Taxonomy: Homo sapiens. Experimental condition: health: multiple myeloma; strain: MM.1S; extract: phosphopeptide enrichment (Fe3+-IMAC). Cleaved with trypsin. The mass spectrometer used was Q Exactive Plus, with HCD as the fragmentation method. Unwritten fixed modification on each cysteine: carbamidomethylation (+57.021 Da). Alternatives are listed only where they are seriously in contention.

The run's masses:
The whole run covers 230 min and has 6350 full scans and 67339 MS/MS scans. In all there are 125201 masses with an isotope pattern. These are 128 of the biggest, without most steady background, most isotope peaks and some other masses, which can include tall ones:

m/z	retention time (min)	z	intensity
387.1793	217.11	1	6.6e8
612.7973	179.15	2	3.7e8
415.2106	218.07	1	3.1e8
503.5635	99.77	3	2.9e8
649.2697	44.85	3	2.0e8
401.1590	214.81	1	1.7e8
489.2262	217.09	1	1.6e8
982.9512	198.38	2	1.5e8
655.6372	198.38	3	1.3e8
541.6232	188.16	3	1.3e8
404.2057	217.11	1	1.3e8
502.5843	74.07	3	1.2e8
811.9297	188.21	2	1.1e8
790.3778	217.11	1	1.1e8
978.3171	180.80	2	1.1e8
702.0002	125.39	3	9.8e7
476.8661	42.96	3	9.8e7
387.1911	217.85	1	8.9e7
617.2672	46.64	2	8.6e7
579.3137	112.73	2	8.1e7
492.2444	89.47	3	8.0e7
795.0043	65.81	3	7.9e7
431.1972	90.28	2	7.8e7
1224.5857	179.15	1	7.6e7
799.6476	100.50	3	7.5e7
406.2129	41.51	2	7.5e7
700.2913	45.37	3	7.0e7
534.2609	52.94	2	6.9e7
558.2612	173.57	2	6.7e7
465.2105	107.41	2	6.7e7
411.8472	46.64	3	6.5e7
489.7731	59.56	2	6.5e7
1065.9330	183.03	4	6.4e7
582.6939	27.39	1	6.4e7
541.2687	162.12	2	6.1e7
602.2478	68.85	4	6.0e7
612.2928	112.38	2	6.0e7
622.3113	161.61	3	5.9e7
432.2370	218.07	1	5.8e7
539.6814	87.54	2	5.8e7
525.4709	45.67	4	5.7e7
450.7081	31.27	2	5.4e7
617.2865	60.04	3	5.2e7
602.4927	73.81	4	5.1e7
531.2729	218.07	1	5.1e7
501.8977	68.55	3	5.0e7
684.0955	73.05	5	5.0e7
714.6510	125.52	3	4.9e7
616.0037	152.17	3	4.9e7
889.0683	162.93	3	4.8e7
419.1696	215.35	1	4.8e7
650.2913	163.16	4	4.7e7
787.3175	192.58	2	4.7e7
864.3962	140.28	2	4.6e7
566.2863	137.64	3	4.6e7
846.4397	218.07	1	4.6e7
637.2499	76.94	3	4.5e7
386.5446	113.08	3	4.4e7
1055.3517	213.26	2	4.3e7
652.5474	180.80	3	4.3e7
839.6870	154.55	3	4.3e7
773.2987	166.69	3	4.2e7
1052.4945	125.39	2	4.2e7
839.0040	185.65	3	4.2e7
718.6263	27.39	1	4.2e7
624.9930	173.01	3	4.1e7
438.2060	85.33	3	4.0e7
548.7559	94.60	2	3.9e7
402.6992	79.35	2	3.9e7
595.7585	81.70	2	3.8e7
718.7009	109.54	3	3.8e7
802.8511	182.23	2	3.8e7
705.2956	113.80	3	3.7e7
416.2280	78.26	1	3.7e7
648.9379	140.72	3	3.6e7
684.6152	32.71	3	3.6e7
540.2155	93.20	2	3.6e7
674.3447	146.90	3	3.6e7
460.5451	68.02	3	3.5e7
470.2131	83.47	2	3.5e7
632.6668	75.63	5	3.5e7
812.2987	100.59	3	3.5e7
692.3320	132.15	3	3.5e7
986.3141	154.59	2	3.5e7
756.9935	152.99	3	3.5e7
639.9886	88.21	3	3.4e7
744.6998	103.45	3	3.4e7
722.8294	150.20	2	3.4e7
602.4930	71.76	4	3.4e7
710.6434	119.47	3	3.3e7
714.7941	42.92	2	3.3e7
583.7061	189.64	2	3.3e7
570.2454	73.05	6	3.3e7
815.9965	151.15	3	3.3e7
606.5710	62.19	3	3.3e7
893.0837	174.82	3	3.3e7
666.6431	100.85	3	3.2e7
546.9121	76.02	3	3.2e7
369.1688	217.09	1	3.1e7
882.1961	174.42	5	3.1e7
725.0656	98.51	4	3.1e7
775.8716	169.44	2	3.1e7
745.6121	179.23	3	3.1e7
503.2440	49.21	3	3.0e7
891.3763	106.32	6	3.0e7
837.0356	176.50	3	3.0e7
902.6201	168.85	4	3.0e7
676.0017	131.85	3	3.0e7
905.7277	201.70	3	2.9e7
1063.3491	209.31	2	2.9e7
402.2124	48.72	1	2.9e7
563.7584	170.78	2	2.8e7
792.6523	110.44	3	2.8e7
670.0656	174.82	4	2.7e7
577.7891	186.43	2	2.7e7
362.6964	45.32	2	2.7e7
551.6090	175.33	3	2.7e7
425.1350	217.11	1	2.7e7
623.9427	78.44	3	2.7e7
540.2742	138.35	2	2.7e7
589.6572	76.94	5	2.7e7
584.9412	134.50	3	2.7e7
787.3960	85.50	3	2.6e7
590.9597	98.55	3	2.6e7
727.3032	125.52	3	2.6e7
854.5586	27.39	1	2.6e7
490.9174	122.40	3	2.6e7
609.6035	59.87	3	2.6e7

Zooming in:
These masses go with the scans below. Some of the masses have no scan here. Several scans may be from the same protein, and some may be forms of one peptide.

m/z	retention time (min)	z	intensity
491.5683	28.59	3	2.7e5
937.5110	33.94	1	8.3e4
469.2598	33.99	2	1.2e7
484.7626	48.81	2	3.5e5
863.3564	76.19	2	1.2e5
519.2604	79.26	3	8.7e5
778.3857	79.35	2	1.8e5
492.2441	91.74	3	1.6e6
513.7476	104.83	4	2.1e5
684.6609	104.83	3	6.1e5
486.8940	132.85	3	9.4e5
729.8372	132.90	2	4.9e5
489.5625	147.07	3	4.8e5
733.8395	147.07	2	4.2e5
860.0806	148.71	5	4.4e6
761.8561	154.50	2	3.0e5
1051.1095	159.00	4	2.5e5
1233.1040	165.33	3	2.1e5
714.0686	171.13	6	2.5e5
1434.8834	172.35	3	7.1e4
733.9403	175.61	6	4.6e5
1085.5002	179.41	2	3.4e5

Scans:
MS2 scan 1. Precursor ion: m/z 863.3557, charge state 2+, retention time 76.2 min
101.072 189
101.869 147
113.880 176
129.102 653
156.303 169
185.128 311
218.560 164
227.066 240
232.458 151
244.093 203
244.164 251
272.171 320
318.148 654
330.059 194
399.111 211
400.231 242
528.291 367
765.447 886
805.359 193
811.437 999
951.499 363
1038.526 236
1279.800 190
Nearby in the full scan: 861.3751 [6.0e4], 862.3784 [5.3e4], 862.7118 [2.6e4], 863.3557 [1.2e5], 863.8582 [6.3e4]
What each peak is: {"101.072": "a(1)", "227.066": "b(2)-NH3", "244.093": "b(2)", "272.171": "y(2)", "399.111": "b(4)-NH3", "400.231": "y(4)", "528.291": "y(5)", "811.437": "y(8)", "951.499": "y(10)-H3PO4", "1038.526": "y(11)-H3PO4"}
Rank 1: QDDGSSSAS[Phospho]PSVQGAPR, probability 90%
Protein: WAS protein family homolog 6 (WASH6P, Q9NQA3)

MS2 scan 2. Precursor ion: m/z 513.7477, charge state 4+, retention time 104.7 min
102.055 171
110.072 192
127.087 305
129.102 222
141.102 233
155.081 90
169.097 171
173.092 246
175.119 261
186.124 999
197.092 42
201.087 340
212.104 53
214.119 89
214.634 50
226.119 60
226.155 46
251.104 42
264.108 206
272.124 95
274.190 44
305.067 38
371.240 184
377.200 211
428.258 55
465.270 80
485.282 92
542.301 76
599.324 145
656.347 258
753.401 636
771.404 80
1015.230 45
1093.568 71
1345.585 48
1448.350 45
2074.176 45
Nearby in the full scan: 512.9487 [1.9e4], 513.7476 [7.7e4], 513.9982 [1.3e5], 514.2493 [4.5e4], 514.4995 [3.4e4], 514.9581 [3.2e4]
What each peak is: {"102.055": "Imm-E", "110.072": "Imm-H", "127.087": "int PG-CO", "155.081": "int PG", "173.092": "int AE-CO", "175.119": "y(1)", "186.124": "y(3)(2+)", "197.092": "b(2)-NH3", "201.087": "int AE", "212.104": "int PGG", "214.119": "b(2)", "214.634": "y(4)(2+)", "226.155": "int PK", "272.124": "int AEA", "274.190": "y(2)", "371.240": "y(3)", "377.200": "y(9)(2+)", "428.258": "y(4)", "485.282": "y(5)", "542.301": "y(6)", "599.324": "y(7)", "656.347": "y(8)", "753.401": "y(9)", "1093.568": "y(12)"}
Rank 1: NVAEALGHS[Phospho]PKDPGGGGGPVR, probability 99%
Protein: Interferon regulatory factor 2-binding protein 1 (IRF2BP1, Q8IU81)

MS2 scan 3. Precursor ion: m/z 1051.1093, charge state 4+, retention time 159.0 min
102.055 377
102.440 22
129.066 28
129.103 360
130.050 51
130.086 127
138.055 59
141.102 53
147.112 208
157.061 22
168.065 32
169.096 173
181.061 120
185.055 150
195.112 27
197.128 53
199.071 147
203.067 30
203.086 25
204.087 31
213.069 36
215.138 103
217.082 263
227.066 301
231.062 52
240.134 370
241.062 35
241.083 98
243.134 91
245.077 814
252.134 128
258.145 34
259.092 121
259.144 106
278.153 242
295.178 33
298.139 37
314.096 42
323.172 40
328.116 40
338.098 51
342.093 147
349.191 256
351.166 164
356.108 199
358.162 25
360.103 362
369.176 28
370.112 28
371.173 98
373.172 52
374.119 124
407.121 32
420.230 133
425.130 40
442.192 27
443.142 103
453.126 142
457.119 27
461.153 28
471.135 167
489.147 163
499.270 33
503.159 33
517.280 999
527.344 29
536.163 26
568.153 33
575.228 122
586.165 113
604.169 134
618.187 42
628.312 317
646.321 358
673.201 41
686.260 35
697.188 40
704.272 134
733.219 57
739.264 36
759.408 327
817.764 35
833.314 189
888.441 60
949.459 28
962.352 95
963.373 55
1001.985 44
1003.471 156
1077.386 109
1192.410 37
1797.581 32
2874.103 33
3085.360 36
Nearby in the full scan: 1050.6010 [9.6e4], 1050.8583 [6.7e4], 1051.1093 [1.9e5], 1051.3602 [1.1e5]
What each peak is: {"102.055": "Imm-E", "129.103": "y(1)-H2O", "130.086": "y(1)-NH3", "141.102": "int PA-CO", "147.112": "y(1)", "169.096": "int PA", "185.055": "int DS-H2O", "203.067": "int DS", "203.086": "int AM", "215.138": "int EI-CO", "217.082": "int ED-CO", "227.066": "int ED-H2O", "231.062": "int DD", "240.134": "b(2)-H2O", "241.083": "int EE-H2O", "243.134": "int EI", "245.077": "int ED", "258.145": "b(2)", "259.092": "int EE", "259.144": "y(5)(2+)", "278.153": "y(2)", "298.139": "int EPA", "342.093": "int EDD-H2O", "349.191": "y(3)", "356.108": "int DEE-H2O", "358.162": "int DEI", "360.103": "int EDD", "369.176": "int EPAA", "371.173": "int PAAM", "373.172": "b(3)", "374.119": "int DEE", "420.230": "y(4)", "442.192": "b(4)-H2O", "461.153": "int SDEE", "489.147": "int EEDD", "503.159": "int DEEE", "517.280": "y(5)", "575.228": "b(5)", "628.312": "y(6)-H2O", "646.321": "y(6)", "686.260": "b(6)-H2O", "704.272": "b(6)", "759.408": "y(7)", "833.314": "b(7)", "888.441": "y(8)", "962.352": "b(8)", "1003.471": "y(9)", "1077.386": "b(9)", "1192.410": "b(10)"}
Rank 1: KEDSDEEEDDDS[Phospho]EEDEEDDEDEDEDEDEIEPAAMK via the M+2 peak, probability 99%
Protein: Nucleolin (NCL, P19338)

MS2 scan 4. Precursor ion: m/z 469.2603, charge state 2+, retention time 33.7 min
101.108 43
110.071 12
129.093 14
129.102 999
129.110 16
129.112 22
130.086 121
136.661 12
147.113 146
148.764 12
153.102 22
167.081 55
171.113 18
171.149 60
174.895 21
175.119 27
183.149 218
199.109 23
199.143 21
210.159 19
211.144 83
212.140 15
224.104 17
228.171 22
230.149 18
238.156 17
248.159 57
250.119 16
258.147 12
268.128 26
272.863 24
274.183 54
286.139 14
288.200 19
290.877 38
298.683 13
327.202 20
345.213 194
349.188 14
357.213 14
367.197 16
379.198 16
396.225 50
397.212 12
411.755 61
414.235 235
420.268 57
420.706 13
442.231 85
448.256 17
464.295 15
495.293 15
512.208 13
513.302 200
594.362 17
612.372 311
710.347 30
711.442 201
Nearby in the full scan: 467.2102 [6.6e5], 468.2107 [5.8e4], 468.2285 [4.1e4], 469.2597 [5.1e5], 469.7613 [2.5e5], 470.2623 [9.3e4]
What each peak is: {"101.108": "a(1)", "129.102": "y(1)-H2O", "130.086": "y(1)-NH3", "147.113": "y(1)", "171.113": "int PT-CO", "171.149": "int VV-CO", "199.109": "int PT", "199.143": "int VV", "210.159": "b(2)-H2O", "211.144": "b(2)-NH3", "228.171": "b(2)", "230.149": "y(2)-H2O", "248.159": "y(2)", "327.202": "y(3)-H2O", "345.213": "y(3)", "414.235": "y(4)-H3PO4", "420.268": "prec-H3PO4(2+)", "512.208": "y(4)", "513.302": "y(5)-H3PO4", "612.372": "y(6)-H3PO4", "710.347": "y(6)", "711.442": "y(7)-H3PO4"}
Rank 1: KVVVS[Phospho]PTK, probability 99%
Protein: Nucleolin (NCL, P19338)

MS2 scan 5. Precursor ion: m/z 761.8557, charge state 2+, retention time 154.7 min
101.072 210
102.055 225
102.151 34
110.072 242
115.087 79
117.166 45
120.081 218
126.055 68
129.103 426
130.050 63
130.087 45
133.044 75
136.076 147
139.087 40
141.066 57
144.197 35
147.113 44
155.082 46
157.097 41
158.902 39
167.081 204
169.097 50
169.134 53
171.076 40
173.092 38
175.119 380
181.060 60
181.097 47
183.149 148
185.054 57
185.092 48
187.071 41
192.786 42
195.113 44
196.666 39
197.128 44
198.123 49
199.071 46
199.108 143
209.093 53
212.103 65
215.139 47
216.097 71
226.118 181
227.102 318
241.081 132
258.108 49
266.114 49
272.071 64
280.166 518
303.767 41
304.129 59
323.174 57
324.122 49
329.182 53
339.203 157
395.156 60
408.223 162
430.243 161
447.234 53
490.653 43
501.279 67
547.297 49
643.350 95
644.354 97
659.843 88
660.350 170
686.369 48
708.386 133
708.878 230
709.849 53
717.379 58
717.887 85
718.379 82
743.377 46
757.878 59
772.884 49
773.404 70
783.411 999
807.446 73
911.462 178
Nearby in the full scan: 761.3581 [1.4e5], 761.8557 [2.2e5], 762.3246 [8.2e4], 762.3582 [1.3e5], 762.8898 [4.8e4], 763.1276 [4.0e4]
What each peak is: {"101.072": "Imm-Q", "120.081": "Imm-F", "175.119": "y(1)", "304.129": "b(3)-H3PO4", "339.203": "int PLQ", "430.243": "y(4)", "447.234": "y(9)-H2O(2+)", "501.279": "y(5)", "686.369": "y(7)", "783.411": "y(8)", "911.462": "y(9)"}
Rank 1: SFS[Phospho]PLQPGQAPTGR, probability 65%; or S[Phospho]FSPLQPGQAPTGR, probability 35%
The peaks do not settle the modification site.
Protein: Autophagy-related protein 9A (ATG9A, Q7Z3C6)

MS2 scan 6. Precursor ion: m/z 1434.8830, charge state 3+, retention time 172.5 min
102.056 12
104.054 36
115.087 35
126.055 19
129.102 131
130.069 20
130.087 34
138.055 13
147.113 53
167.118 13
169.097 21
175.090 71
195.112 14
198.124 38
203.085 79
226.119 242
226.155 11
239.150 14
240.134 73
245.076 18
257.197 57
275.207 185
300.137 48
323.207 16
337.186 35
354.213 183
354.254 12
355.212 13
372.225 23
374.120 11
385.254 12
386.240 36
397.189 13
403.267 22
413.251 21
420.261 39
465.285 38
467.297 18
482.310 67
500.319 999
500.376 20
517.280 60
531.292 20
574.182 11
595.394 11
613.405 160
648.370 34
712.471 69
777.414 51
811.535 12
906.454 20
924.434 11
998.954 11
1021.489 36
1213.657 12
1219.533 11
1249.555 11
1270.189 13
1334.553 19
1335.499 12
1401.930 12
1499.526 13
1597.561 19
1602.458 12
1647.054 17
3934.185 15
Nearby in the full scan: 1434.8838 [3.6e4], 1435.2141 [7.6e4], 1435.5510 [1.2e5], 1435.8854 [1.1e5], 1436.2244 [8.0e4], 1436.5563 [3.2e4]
What each peak is: {"102.056": "Imm-E", "104.054": "Imm-M", "129.102": "y(1)-H2O", "130.087": "y(1)-NH3", "147.113": "y(1)", "167.118": "int PP-CO", "169.097": "int AP", "175.090": "a(2)", "195.112": "int PP", "198.124": "int PQ-CO", "203.085": "b(2)", "226.119": "int PQ", "226.155": "int PK", "245.076": "int ED", "257.197": "y(2)-H2O", "275.207": "y(2)", "300.137": "b(3)", "323.207": "int PPK", "354.213": "int PQK", "374.120": "int EED", "385.254": "y(3)-H2O", "386.240": "y(3)-NH3", "397.189": "b(4)", "403.267": "y(3)", "420.261": "int PPPK", "467.297": "int IPQK", "482.310": "y(4)-H2O", "500.319": "y(4)", "613.405": "y(5)", "648.370": "int PPPKEV", "712.471": "y(6)", "811.535": "y(7)"}
Rank 1: MAPPPKEVEEDS[Phospho]EDEEMS[Phospho]EDEEDDS[Phospho]SGEEVVIPQKK, probability 35%; or MAPPPKEVEEDS[Phospho]EDEEMSEDEEDDS[Phospho]S[Phospho]GEEVVIPQKK, probability 10%; or MAPPPKEVEEDS[Phospho]EDEEMS[Phospho]EDEEDDSS[Phospho]GEEVVIPQKK, probability 10%; or MAPPPKEVEEDSEDEEMS[Phospho]EDEEDDS[Phospho]S[Phospho]GEEVVIPQKK, probability 10%
The peaks do not settle the modification site.
Protein: Nucleolin (NCL, P19338), if the peptide is right

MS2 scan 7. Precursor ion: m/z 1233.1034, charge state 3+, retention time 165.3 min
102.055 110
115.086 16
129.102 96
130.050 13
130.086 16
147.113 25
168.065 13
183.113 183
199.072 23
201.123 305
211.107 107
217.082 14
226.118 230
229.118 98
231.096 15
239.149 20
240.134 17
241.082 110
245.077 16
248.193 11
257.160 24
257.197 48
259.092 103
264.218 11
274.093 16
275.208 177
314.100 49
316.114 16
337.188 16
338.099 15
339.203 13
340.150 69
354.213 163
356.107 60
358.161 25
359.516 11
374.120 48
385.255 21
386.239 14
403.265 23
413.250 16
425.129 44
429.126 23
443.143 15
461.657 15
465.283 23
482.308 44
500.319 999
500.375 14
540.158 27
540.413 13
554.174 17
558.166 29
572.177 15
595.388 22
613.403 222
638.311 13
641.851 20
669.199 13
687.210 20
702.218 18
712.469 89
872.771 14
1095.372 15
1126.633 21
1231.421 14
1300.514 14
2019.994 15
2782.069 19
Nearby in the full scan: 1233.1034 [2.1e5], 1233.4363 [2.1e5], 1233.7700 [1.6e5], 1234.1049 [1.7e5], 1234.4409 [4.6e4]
What each peak is: {"102.055": "a(1)", "129.102": "y(1)-H2O", "130.086": "y(1)-NH3", "147.113": "y(1)", "201.123": "a(2)", "211.107": "b(2)-H2O", "217.082": "int ED-CO", "226.118": "int PQ", "229.118": "b(2)", "231.096": "int EE-CO", "241.082": "int EE-H2O", "245.077": "int ED", "257.160": "int QK", "257.197": "y(2)-H2O", "259.092": "int EE", "275.208": "y(2)", "316.114": "int GEE", "339.203": "int IPQ", "340.150": "b(3)-H2O", "354.213": "int PQK", "356.107": "int EED-H2O", "358.161": "b(3)", "374.120": "int EED", "385.255": "y(3)-H2O", "386.239": "y(3)-NH3", "403.265": "y(3)", "482.308": "y(4)-H2O", "500.319": "y(4)", "613.403": "y(5)", "641.851": "y(12)-H3PO4(2+)", "712.469": "y(6)"}
Rank 1: EVEEDS[Phospho]EDEEM[Oxidation]S[Phospho]EDEEDDSS[Phospho]GEEVVIPQKK, probability 40%; or EVEEDS[Phospho]EDEEM[Oxidation]S[Phospho]EDEEDDS[Phospho]SGEEVVIPQKK, probability 35%
The peaks do not settle the modification site.
Protein: Nucleolin (NCL, P19338), if the peptide is right

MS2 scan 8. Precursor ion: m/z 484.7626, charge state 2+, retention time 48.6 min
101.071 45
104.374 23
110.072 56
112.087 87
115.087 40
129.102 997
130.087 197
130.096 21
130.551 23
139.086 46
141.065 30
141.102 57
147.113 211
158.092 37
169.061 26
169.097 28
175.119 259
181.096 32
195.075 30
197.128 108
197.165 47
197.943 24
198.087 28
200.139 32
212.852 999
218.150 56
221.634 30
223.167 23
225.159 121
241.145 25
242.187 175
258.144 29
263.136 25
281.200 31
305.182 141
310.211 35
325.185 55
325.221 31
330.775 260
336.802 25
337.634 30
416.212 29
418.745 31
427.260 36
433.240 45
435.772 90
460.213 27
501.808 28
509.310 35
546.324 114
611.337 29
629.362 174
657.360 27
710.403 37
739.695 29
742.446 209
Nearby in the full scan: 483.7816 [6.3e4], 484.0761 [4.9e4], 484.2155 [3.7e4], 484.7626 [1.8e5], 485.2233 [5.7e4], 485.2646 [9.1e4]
What each peak is: {"101.071": "Imm-Q", "129.102": "y(1)-H2O", "130.087": "y(1)-NH3", "147.113": "y(1)", "200.139": "y(2)-H2O", "218.150": "y(2)", "225.159": "b(2)-NH3", "242.187": "b(2)", "305.182": "y(3)", "325.221": "b(3)-H3PO4", "416.212": "y(4)-NH3", "433.240": "y(4)", "435.772": "prec-H3PO4(2+)", "546.324": "y(5)", "629.362": "y(6)-H3PO4", "742.446": "y(7)-H3PO4"}
Rank 1: KLT[Phospho]LQSAK, probability 99%
Protein: Merlin (NF2, P35240)

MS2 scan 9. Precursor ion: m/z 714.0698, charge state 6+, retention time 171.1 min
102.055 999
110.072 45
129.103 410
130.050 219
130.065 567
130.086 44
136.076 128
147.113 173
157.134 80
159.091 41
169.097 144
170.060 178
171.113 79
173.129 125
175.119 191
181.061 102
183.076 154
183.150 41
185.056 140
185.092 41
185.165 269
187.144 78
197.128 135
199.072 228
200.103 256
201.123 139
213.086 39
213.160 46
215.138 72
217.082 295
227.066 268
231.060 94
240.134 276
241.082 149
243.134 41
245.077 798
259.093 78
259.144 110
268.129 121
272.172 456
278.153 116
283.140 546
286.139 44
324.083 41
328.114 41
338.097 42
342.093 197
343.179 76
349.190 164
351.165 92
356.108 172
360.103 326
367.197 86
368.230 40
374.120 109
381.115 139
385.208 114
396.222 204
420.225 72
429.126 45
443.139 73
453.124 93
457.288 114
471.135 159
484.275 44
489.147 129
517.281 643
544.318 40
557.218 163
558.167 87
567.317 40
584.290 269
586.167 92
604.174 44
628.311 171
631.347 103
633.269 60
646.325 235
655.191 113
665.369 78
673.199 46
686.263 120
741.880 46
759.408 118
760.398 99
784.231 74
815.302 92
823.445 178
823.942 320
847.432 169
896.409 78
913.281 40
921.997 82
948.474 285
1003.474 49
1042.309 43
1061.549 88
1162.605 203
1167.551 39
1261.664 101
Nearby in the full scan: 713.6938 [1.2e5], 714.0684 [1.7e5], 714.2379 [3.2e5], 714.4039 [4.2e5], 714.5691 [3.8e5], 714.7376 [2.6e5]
What each peak is: {"102.055": "Imm-E", "129.103": "y(1)-H2O", "130.086": "y(1)-NH3", "147.113": "y(1)", "240.134": "b(2)-H2O", "259.144": "y(5)(2+)", "278.153": "y(2)", "349.190": "y(3)", "420.225": "y(4)", "517.281": "y(5)", "557.218": "b(5)-H3PO4", "628.311": "y(6)-H2O", "646.325": "y(6)", "655.191": "b(5)", "686.263": "b(6)-H3PO4", "759.408": "y(7)", "784.231": "b(6)", "815.302": "b(7)-H3PO4", "913.281": "b(7)", "1003.474": "y(9)", "1042.309": "b(8)"}
Rank 1: KEDS[Phospho]DEEEDDDS[Phospho]EEDEEDDEDEDEDEDEIEPAAMK, probability 90%
Protein: Nucleolin (NCL, P19338)

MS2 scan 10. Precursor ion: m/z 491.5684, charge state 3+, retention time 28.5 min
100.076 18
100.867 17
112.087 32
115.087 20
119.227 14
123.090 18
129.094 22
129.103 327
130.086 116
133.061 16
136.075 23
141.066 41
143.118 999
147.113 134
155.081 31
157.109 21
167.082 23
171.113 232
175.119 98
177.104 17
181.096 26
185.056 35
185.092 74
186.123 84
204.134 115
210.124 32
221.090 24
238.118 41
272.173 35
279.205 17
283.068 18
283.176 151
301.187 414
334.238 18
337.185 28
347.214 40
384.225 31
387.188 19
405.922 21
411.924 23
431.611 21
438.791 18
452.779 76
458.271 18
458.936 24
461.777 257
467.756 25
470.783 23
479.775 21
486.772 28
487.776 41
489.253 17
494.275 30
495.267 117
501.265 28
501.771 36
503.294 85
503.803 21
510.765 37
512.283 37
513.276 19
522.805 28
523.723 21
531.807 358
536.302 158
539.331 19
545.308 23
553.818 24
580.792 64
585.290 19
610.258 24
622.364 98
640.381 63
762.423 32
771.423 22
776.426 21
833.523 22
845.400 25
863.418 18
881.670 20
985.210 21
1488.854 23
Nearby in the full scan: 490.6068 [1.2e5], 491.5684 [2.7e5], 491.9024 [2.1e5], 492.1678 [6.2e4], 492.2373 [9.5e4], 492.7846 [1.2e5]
What each peak is: {"129.103": "y(1)-H2O", "130.086": "y(1)-NH3", "143.118": "a(2)", "147.113": "y(1)", "155.081": "int PG", "171.113": "b(2)", "186.123": "y(2)-H2O", "204.134": "y(2)", "283.068": "int TT[Phospho]", "283.176": "y(3)-H2O", "301.187": "y(3)", "384.225": "y(4)-H3PO4", "461.777": "y(10)-H3PO4(2+)", "510.765": "y(10)(2+)", "512.283": "y(6)-H3PO4", "539.331": "int PGKKGA", "610.258": "y(6)", "640.381": "y(7)-H3PO4"}
Rank 1: AVTT[Phospho]PGKKGAT[Phospho]PGK, probability 75%; or AVT[Phospho]TPGKKGAT[Phospho]PGK, probability 25%
The peaks do not settle the modification site.
Protein: Nucleolin (NCL, P19338)

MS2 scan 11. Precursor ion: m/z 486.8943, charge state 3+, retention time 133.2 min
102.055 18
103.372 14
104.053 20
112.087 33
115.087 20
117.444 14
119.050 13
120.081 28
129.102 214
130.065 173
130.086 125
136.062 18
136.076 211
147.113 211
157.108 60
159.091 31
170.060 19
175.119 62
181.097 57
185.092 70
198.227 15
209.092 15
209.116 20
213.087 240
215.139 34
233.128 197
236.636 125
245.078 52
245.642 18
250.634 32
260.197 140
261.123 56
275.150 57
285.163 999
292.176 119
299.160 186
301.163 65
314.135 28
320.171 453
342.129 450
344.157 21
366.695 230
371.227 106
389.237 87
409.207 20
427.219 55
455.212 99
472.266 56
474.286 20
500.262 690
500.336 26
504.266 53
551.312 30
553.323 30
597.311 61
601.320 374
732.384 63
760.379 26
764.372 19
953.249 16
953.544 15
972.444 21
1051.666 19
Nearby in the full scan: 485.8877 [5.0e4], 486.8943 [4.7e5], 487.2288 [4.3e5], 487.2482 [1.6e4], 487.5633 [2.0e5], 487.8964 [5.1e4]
What each peak is: {"102.055": "Imm-E", "112.087": "Imm-R-NH3", "129.102": "y(1)-H2O", "130.086": "y(1)-NH3", "136.076": "Imm-Y", "147.113": "y(1)", "185.092": "int PD-CO", "209.116": "b(3)(2+)", "213.087": "int PD", "233.128": "int YP-CO", "245.078": "int DE", "250.634": "b(4)-H3PO4(2+)", "260.197": "y(2)", "261.123": "int YP", "292.176": "a(2)", "299.160": "b(5)-H3PO4(2+)", "301.163": "y(5)(2+)", "320.171": "b(2)", "342.129": "int PDE", "371.227": "y(3)-H2O", "389.237": "y(3)", "455.212": "int PDEL", "500.262": "b(4)-H3PO4", "504.266": "y(4)", "597.311": "b(5)-H3PO4", "601.320": "y(5)", "760.379": "b(6)-H3PO4"}
Rank 1: RYPT[Phospho]PYPDELK, probability 99%
Protein: Erbin (ERBIN, Q96RT1)

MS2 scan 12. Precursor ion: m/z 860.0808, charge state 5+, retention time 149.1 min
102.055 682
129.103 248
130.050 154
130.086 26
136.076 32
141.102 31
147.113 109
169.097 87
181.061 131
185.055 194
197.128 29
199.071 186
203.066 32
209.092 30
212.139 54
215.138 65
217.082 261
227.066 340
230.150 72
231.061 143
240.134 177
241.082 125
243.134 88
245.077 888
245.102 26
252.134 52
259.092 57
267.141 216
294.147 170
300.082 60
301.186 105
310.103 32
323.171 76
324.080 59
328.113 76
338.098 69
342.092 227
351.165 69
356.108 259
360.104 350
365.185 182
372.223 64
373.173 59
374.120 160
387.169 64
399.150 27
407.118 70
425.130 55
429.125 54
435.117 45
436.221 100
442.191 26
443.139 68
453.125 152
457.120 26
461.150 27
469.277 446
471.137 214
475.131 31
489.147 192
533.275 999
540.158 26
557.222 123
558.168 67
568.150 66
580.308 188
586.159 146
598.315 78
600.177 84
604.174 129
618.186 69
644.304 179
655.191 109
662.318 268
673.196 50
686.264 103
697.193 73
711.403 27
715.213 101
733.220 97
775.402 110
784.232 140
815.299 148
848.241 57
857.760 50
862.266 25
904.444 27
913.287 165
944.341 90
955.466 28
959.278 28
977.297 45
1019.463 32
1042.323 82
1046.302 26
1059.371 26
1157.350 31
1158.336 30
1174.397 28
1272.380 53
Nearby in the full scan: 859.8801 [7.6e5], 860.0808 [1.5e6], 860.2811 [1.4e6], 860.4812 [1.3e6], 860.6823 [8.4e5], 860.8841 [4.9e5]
What each peak is: {"102.055": "Imm-E", "129.103": "y(1)-H2O", "130.086": "y(1)-NH3", "147.113": "y(1)", "230.150": "a(2)", "240.134": "b(2)-H2O", "267.141": "y(5)(2+)", "294.147": "y(2)", "301.186": "y(3)-CH4SO", "342.092": "int EDD-H2O", "356.108": "int DEE-H2O", "360.104": "int EDD", "365.185": "y(3)", "372.223": "y(4)-CH4SO", "373.173": "b(3)", "374.120": "int DEE", "387.169": "int PAAM[Oxidation]", "436.221": "y(4)", "442.191": "b(4)-H3PO4", "469.277": "y(5)-CH4SO", "475.131": "int EDDD", "489.147": "int EEDD", "533.275": "y(5)", "557.222": "b(5)-H3PO4", "598.315": "y(6)-CH4SO", "644.304": "y(6)-H2O", "655.191": "b(5)", "662.318": "y(6)", "686.264": "b(6)-H3PO4", "711.403": "y(7)-CH4SO", "775.402": "y(7)", "784.232": "b(6)", "815.299": "b(7)-H3PO4", "857.760": "b(14)-H3PO4(2+)", "904.444": "y(8)", "913.287": "b(7)", "944.341": "b(8)-H3PO4", "955.466": "y(9)-CH4SO", "1019.463": "y(9)", "1042.323": "b(8)", "1059.371": "b(9)-H3PO4", "1157.350": "b(9)", "1174.397": "b(10)-H3PO4", "1272.380": "b(10)"}
Rank 1: KEDS[Phospho]DEEEDDDS[Phospho]EEDEEDDEDEDEDEDEIEPAAM[Oxidation]K via the M+1 peak, probability 99%
Protein: Nucleolin (NCL, P19338)

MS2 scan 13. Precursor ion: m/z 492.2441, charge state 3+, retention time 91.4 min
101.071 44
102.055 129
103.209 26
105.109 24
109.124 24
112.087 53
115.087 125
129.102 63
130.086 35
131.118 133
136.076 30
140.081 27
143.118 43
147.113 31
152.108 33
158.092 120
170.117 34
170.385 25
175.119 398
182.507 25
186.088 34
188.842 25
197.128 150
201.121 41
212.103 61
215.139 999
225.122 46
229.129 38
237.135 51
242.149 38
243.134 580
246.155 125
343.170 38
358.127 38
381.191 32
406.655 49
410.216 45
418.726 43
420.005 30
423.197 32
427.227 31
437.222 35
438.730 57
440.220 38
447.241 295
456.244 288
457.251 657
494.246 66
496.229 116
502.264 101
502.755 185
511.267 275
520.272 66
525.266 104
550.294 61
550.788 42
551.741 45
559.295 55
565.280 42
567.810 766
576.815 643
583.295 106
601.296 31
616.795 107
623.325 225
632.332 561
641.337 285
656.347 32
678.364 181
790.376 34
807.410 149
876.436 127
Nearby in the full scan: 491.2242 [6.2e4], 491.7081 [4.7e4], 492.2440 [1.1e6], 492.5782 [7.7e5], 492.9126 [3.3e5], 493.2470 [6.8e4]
What each peak is: {"101.071": "Imm-Q", "102.055": "Imm-E", "112.087": "Imm-R-NH3", "158.092": "y(1)-NH3", "175.119": "y(1)", "186.088": "int QG", "212.103": "int PN", "215.139": "a(2)", "225.122": "b(2)-H2O", "229.129": "y(4)(2+)", "242.149": "int LQ", "243.134": "b(2)", "246.155": "y(2)", "343.170": "y(3)-NH3", "418.726": "y(8)-H3PO4(2+)", "440.220": "y(4)-NH3", "447.241": "y(9)-H3PO4(2+)", "457.251": "y(4)", "496.229": "y(9)(2+)", "511.267": "y(10)-H3PO4(2+)", "551.741": "y(10)-NH3(2+)", "567.810": "y(11)-H3PO4(2+)", "583.295": "y(6)-H3PO4", "616.795": "y(11)(2+)", "632.332": "y(12)-H3PO4(2+)"}
Rank 1: LELQGPRGS[Phospho]PNAR, probability 99%
Protein: Nucleolin (NCL, P19338)

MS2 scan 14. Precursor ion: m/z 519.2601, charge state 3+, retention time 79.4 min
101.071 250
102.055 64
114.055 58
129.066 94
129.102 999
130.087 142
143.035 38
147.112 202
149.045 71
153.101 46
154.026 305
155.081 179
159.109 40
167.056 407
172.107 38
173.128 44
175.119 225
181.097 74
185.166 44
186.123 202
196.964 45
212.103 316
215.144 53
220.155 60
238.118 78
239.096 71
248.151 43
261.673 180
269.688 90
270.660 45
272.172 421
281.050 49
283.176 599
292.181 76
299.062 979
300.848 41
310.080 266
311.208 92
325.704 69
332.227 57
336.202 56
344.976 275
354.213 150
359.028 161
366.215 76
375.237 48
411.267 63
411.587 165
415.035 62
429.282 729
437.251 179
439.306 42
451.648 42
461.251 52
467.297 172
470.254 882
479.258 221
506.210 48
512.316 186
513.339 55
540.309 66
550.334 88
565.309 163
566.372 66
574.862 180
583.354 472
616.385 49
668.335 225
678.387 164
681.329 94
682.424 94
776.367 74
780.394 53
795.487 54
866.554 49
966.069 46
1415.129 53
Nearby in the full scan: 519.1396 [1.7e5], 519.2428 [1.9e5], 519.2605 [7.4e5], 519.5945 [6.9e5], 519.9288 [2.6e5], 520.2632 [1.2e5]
What each peak is: {"101.071": "a(2)", "129.066": "b(2)", "129.102": "y(1)-H2O", "130.087": "y(1)-NH3", "147.112": "y(1)", "212.103": "b(3)-H3PO4", "215.144": "y(4)(2+)", "283.176": "int PGK", "292.181": "y(6)-H3PO4(2+)", "310.080": "b(3)", "332.227": "y(3)", "354.213": "int PGKA", "429.282": "y(4)", "467.297": "int PGKAL", "512.316": "y(5)-H3PO4", "565.309": "b(7)-H3PO4", "574.862": "y(12)-H3PO4(2+)", "583.354": "y(6)-H3PO4", "678.387": "b(8)-H3PO4", "681.329": "y(6)", "682.424": "y(7)-H3PO4", "776.367": "b(8)", "780.394": "y(7)", "866.554": "y(9)-H3PO4"}
Rank 1: GAT[Phospho]PGKALVAT[Phospho]PGKK, probability 99%
Protein: Nucleolin (NCL, P19338)

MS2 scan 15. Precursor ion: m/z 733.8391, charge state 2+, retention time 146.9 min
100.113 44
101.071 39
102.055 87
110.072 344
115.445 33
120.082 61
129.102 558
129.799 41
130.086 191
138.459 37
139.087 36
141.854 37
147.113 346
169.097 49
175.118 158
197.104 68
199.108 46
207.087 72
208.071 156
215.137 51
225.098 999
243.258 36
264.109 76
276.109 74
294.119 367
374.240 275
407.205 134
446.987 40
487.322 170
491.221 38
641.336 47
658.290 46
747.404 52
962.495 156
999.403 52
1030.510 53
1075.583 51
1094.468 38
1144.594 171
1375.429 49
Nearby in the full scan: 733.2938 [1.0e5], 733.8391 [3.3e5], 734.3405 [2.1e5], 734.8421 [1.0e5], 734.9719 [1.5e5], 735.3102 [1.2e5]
What each peak is: {"102.055": "Imm-E", "110.072": "Imm-H", "129.102": "y(1)-H2O", "130.086": "y(1)-NH3", "147.113": "y(1)", "197.104": "a(2)", "207.087": "b(2)-H2O", "215.137": "int IT", "225.098": "b(2)", "294.119": "b(3)-H3PO4", "374.240": "y(4)", "407.205": "b(4)-H3PO4", "487.322": "y(5)", "641.336": "y(12)-H3PO4(2+)", "747.404": "y(7)", "962.495": "y(9)", "1075.583": "y(10)", "1144.594": "y(11)-H3PO4"}
Rank 1: SHS[Phospho]ITNMEIGGLK, probability 99%
Protein: Erbin (ERBIN, Q96RT1)

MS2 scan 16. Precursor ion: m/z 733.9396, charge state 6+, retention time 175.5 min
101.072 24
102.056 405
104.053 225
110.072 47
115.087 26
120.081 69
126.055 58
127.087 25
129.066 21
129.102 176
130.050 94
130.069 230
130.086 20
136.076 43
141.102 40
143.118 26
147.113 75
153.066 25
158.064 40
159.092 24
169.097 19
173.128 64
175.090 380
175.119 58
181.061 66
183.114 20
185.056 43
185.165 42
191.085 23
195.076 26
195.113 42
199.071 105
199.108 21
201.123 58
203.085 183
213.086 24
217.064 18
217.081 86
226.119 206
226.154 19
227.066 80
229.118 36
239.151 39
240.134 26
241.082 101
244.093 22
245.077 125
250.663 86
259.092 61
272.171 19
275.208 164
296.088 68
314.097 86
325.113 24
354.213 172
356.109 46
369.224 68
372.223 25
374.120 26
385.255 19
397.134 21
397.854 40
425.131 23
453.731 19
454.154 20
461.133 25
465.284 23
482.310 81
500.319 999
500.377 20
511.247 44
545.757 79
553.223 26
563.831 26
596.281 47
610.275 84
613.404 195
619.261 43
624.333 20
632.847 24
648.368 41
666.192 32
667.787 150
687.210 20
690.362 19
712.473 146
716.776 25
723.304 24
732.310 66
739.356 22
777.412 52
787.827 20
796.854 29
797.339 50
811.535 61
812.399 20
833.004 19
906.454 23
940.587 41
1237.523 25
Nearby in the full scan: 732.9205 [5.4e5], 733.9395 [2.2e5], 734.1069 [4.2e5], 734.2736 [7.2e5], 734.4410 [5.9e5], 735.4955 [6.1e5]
What each peak is: {"101.072": "Imm-Q", "102.056": "Imm-E", "104.053": "Imm-M", "129.102": "y(1)-H2O", "130.086": "y(1)-NH3", "147.113": "y(1)", "175.090": "a(2)", "203.085": "b(2)", "250.663": "y(4)(2+)", "275.208": "y(2)", "354.213": "int PQK", "356.109": "int EED-H2O", "374.120": "int EED", "385.255": "y(3)-H2O", "482.310": "y(4)-H2O", "500.319": "y(4)", "563.831": "y(10)(2+)", "613.404": "y(5)", "648.368": "int PPPKEV", "712.473": "y(6)", "739.356": "y(13)-H3PO4(2+)", "811.535": "y(7)", "940.587": "y(8)"}
Rank 1: MAPPPKEVEEDS[Phospho]EDEEM[Oxidation]S[Phospho]EDEEDDS[Phospho]S[Phospho]GEEVVIPQKK, probability 60%
Protein: Nucleolin (NCL, P19338), if the peptide is right

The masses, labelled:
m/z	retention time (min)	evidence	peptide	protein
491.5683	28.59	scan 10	AVTT[Phospho]PGKKGAT[Phospho]PGK (site uncertain)	NCL
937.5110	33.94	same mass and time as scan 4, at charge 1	KVVVS[Phospho]PTK	NCL
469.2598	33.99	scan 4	KVVVS[Phospho]PTK	NCL
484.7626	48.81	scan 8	KLT[Phospho]LQSAK	NF2
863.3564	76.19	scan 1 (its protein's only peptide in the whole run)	QDDGSSSAS[Phospho]PSVQGAPR	WASH6P (rests on one peptide)
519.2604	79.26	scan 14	GAT[Phospho]PGKALVAT[Phospho]PGKK	NCL
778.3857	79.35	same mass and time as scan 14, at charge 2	GAT[Phospho]PGKALVAT[Phospho]PGKK	NCL
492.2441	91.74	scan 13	LELQGPRGS[Phospho]PNAR	NCL
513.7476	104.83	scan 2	NVAEALGHS[Phospho]PKDPGGGGGPVR	IRF2BP1
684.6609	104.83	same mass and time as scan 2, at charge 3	NVAEALGHS[Phospho]PKDPGGGGGPVR	IRF2BP1
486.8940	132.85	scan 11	RYPT[Phospho]PYPDELK	ERBIN
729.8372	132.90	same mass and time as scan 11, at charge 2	RYPT[Phospho]PYPDELK	ERBIN
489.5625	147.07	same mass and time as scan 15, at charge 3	SHS[Phospho]ITNMEIGGLK	ERBIN
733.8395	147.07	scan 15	SHS[Phospho]ITNMEIGGLK	ERBIN
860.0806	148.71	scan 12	KEDS[Phospho]DEEEDDDS[Phospho]EEDEEDDEDEDEDEDEIEPAAM[Oxidation]K via the M+1 peak	NCL
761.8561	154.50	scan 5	SFS[Phospho]PLQPGQAPTGR (site uncertain)	ATG9A
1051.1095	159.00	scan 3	KEDSDEEEDDDS[Phospho]EEDEEDDEDEDEDEDEIEPAAMK via the M+2 peak	NCL
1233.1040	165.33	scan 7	EVEEDS[Phospho]EDEEM[Oxidation]S[Phospho]EDEEDDSS[Phospho]GEEVVIPQKK (only a guess)	NCL, if the peptide is right
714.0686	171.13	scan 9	KEDS[Phospho]DEEEDDDS[Phospho]EEDEEDDEDEDEDEDEIEPAAMK	NCL
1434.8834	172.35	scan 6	MAPPPKEVEEDS[Phospho]EDEEMS[Phospho]EDEEDDS[Phospho]SGEEVVIPQKK (only a guess)	NCL, if the peptide is right
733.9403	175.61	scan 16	MAPPPKEVEEDS[Phospho]EDEEM[Oxidation]S[Phospho]EDEEDDS[Phospho]S[Phospho]GEEVVIPQKK (uncertain)	NCL, if the peptide is right
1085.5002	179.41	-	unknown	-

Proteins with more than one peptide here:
- Scans 3, 4, 9, 10, 12, 13 and 14: 5 peptides of Nucleolin (NCL, P19338). These scans cover residues 63-70, 103-125, 142-176 and 555-567 of its 710 residues. Scans 6, 7 and 16 may belong here too.
- Scans 11 and 15: 2 peptides of Erbin (ERBIN, Q96RT1). These scans cover residues 482-492 and 870-882 of its 1412 residues.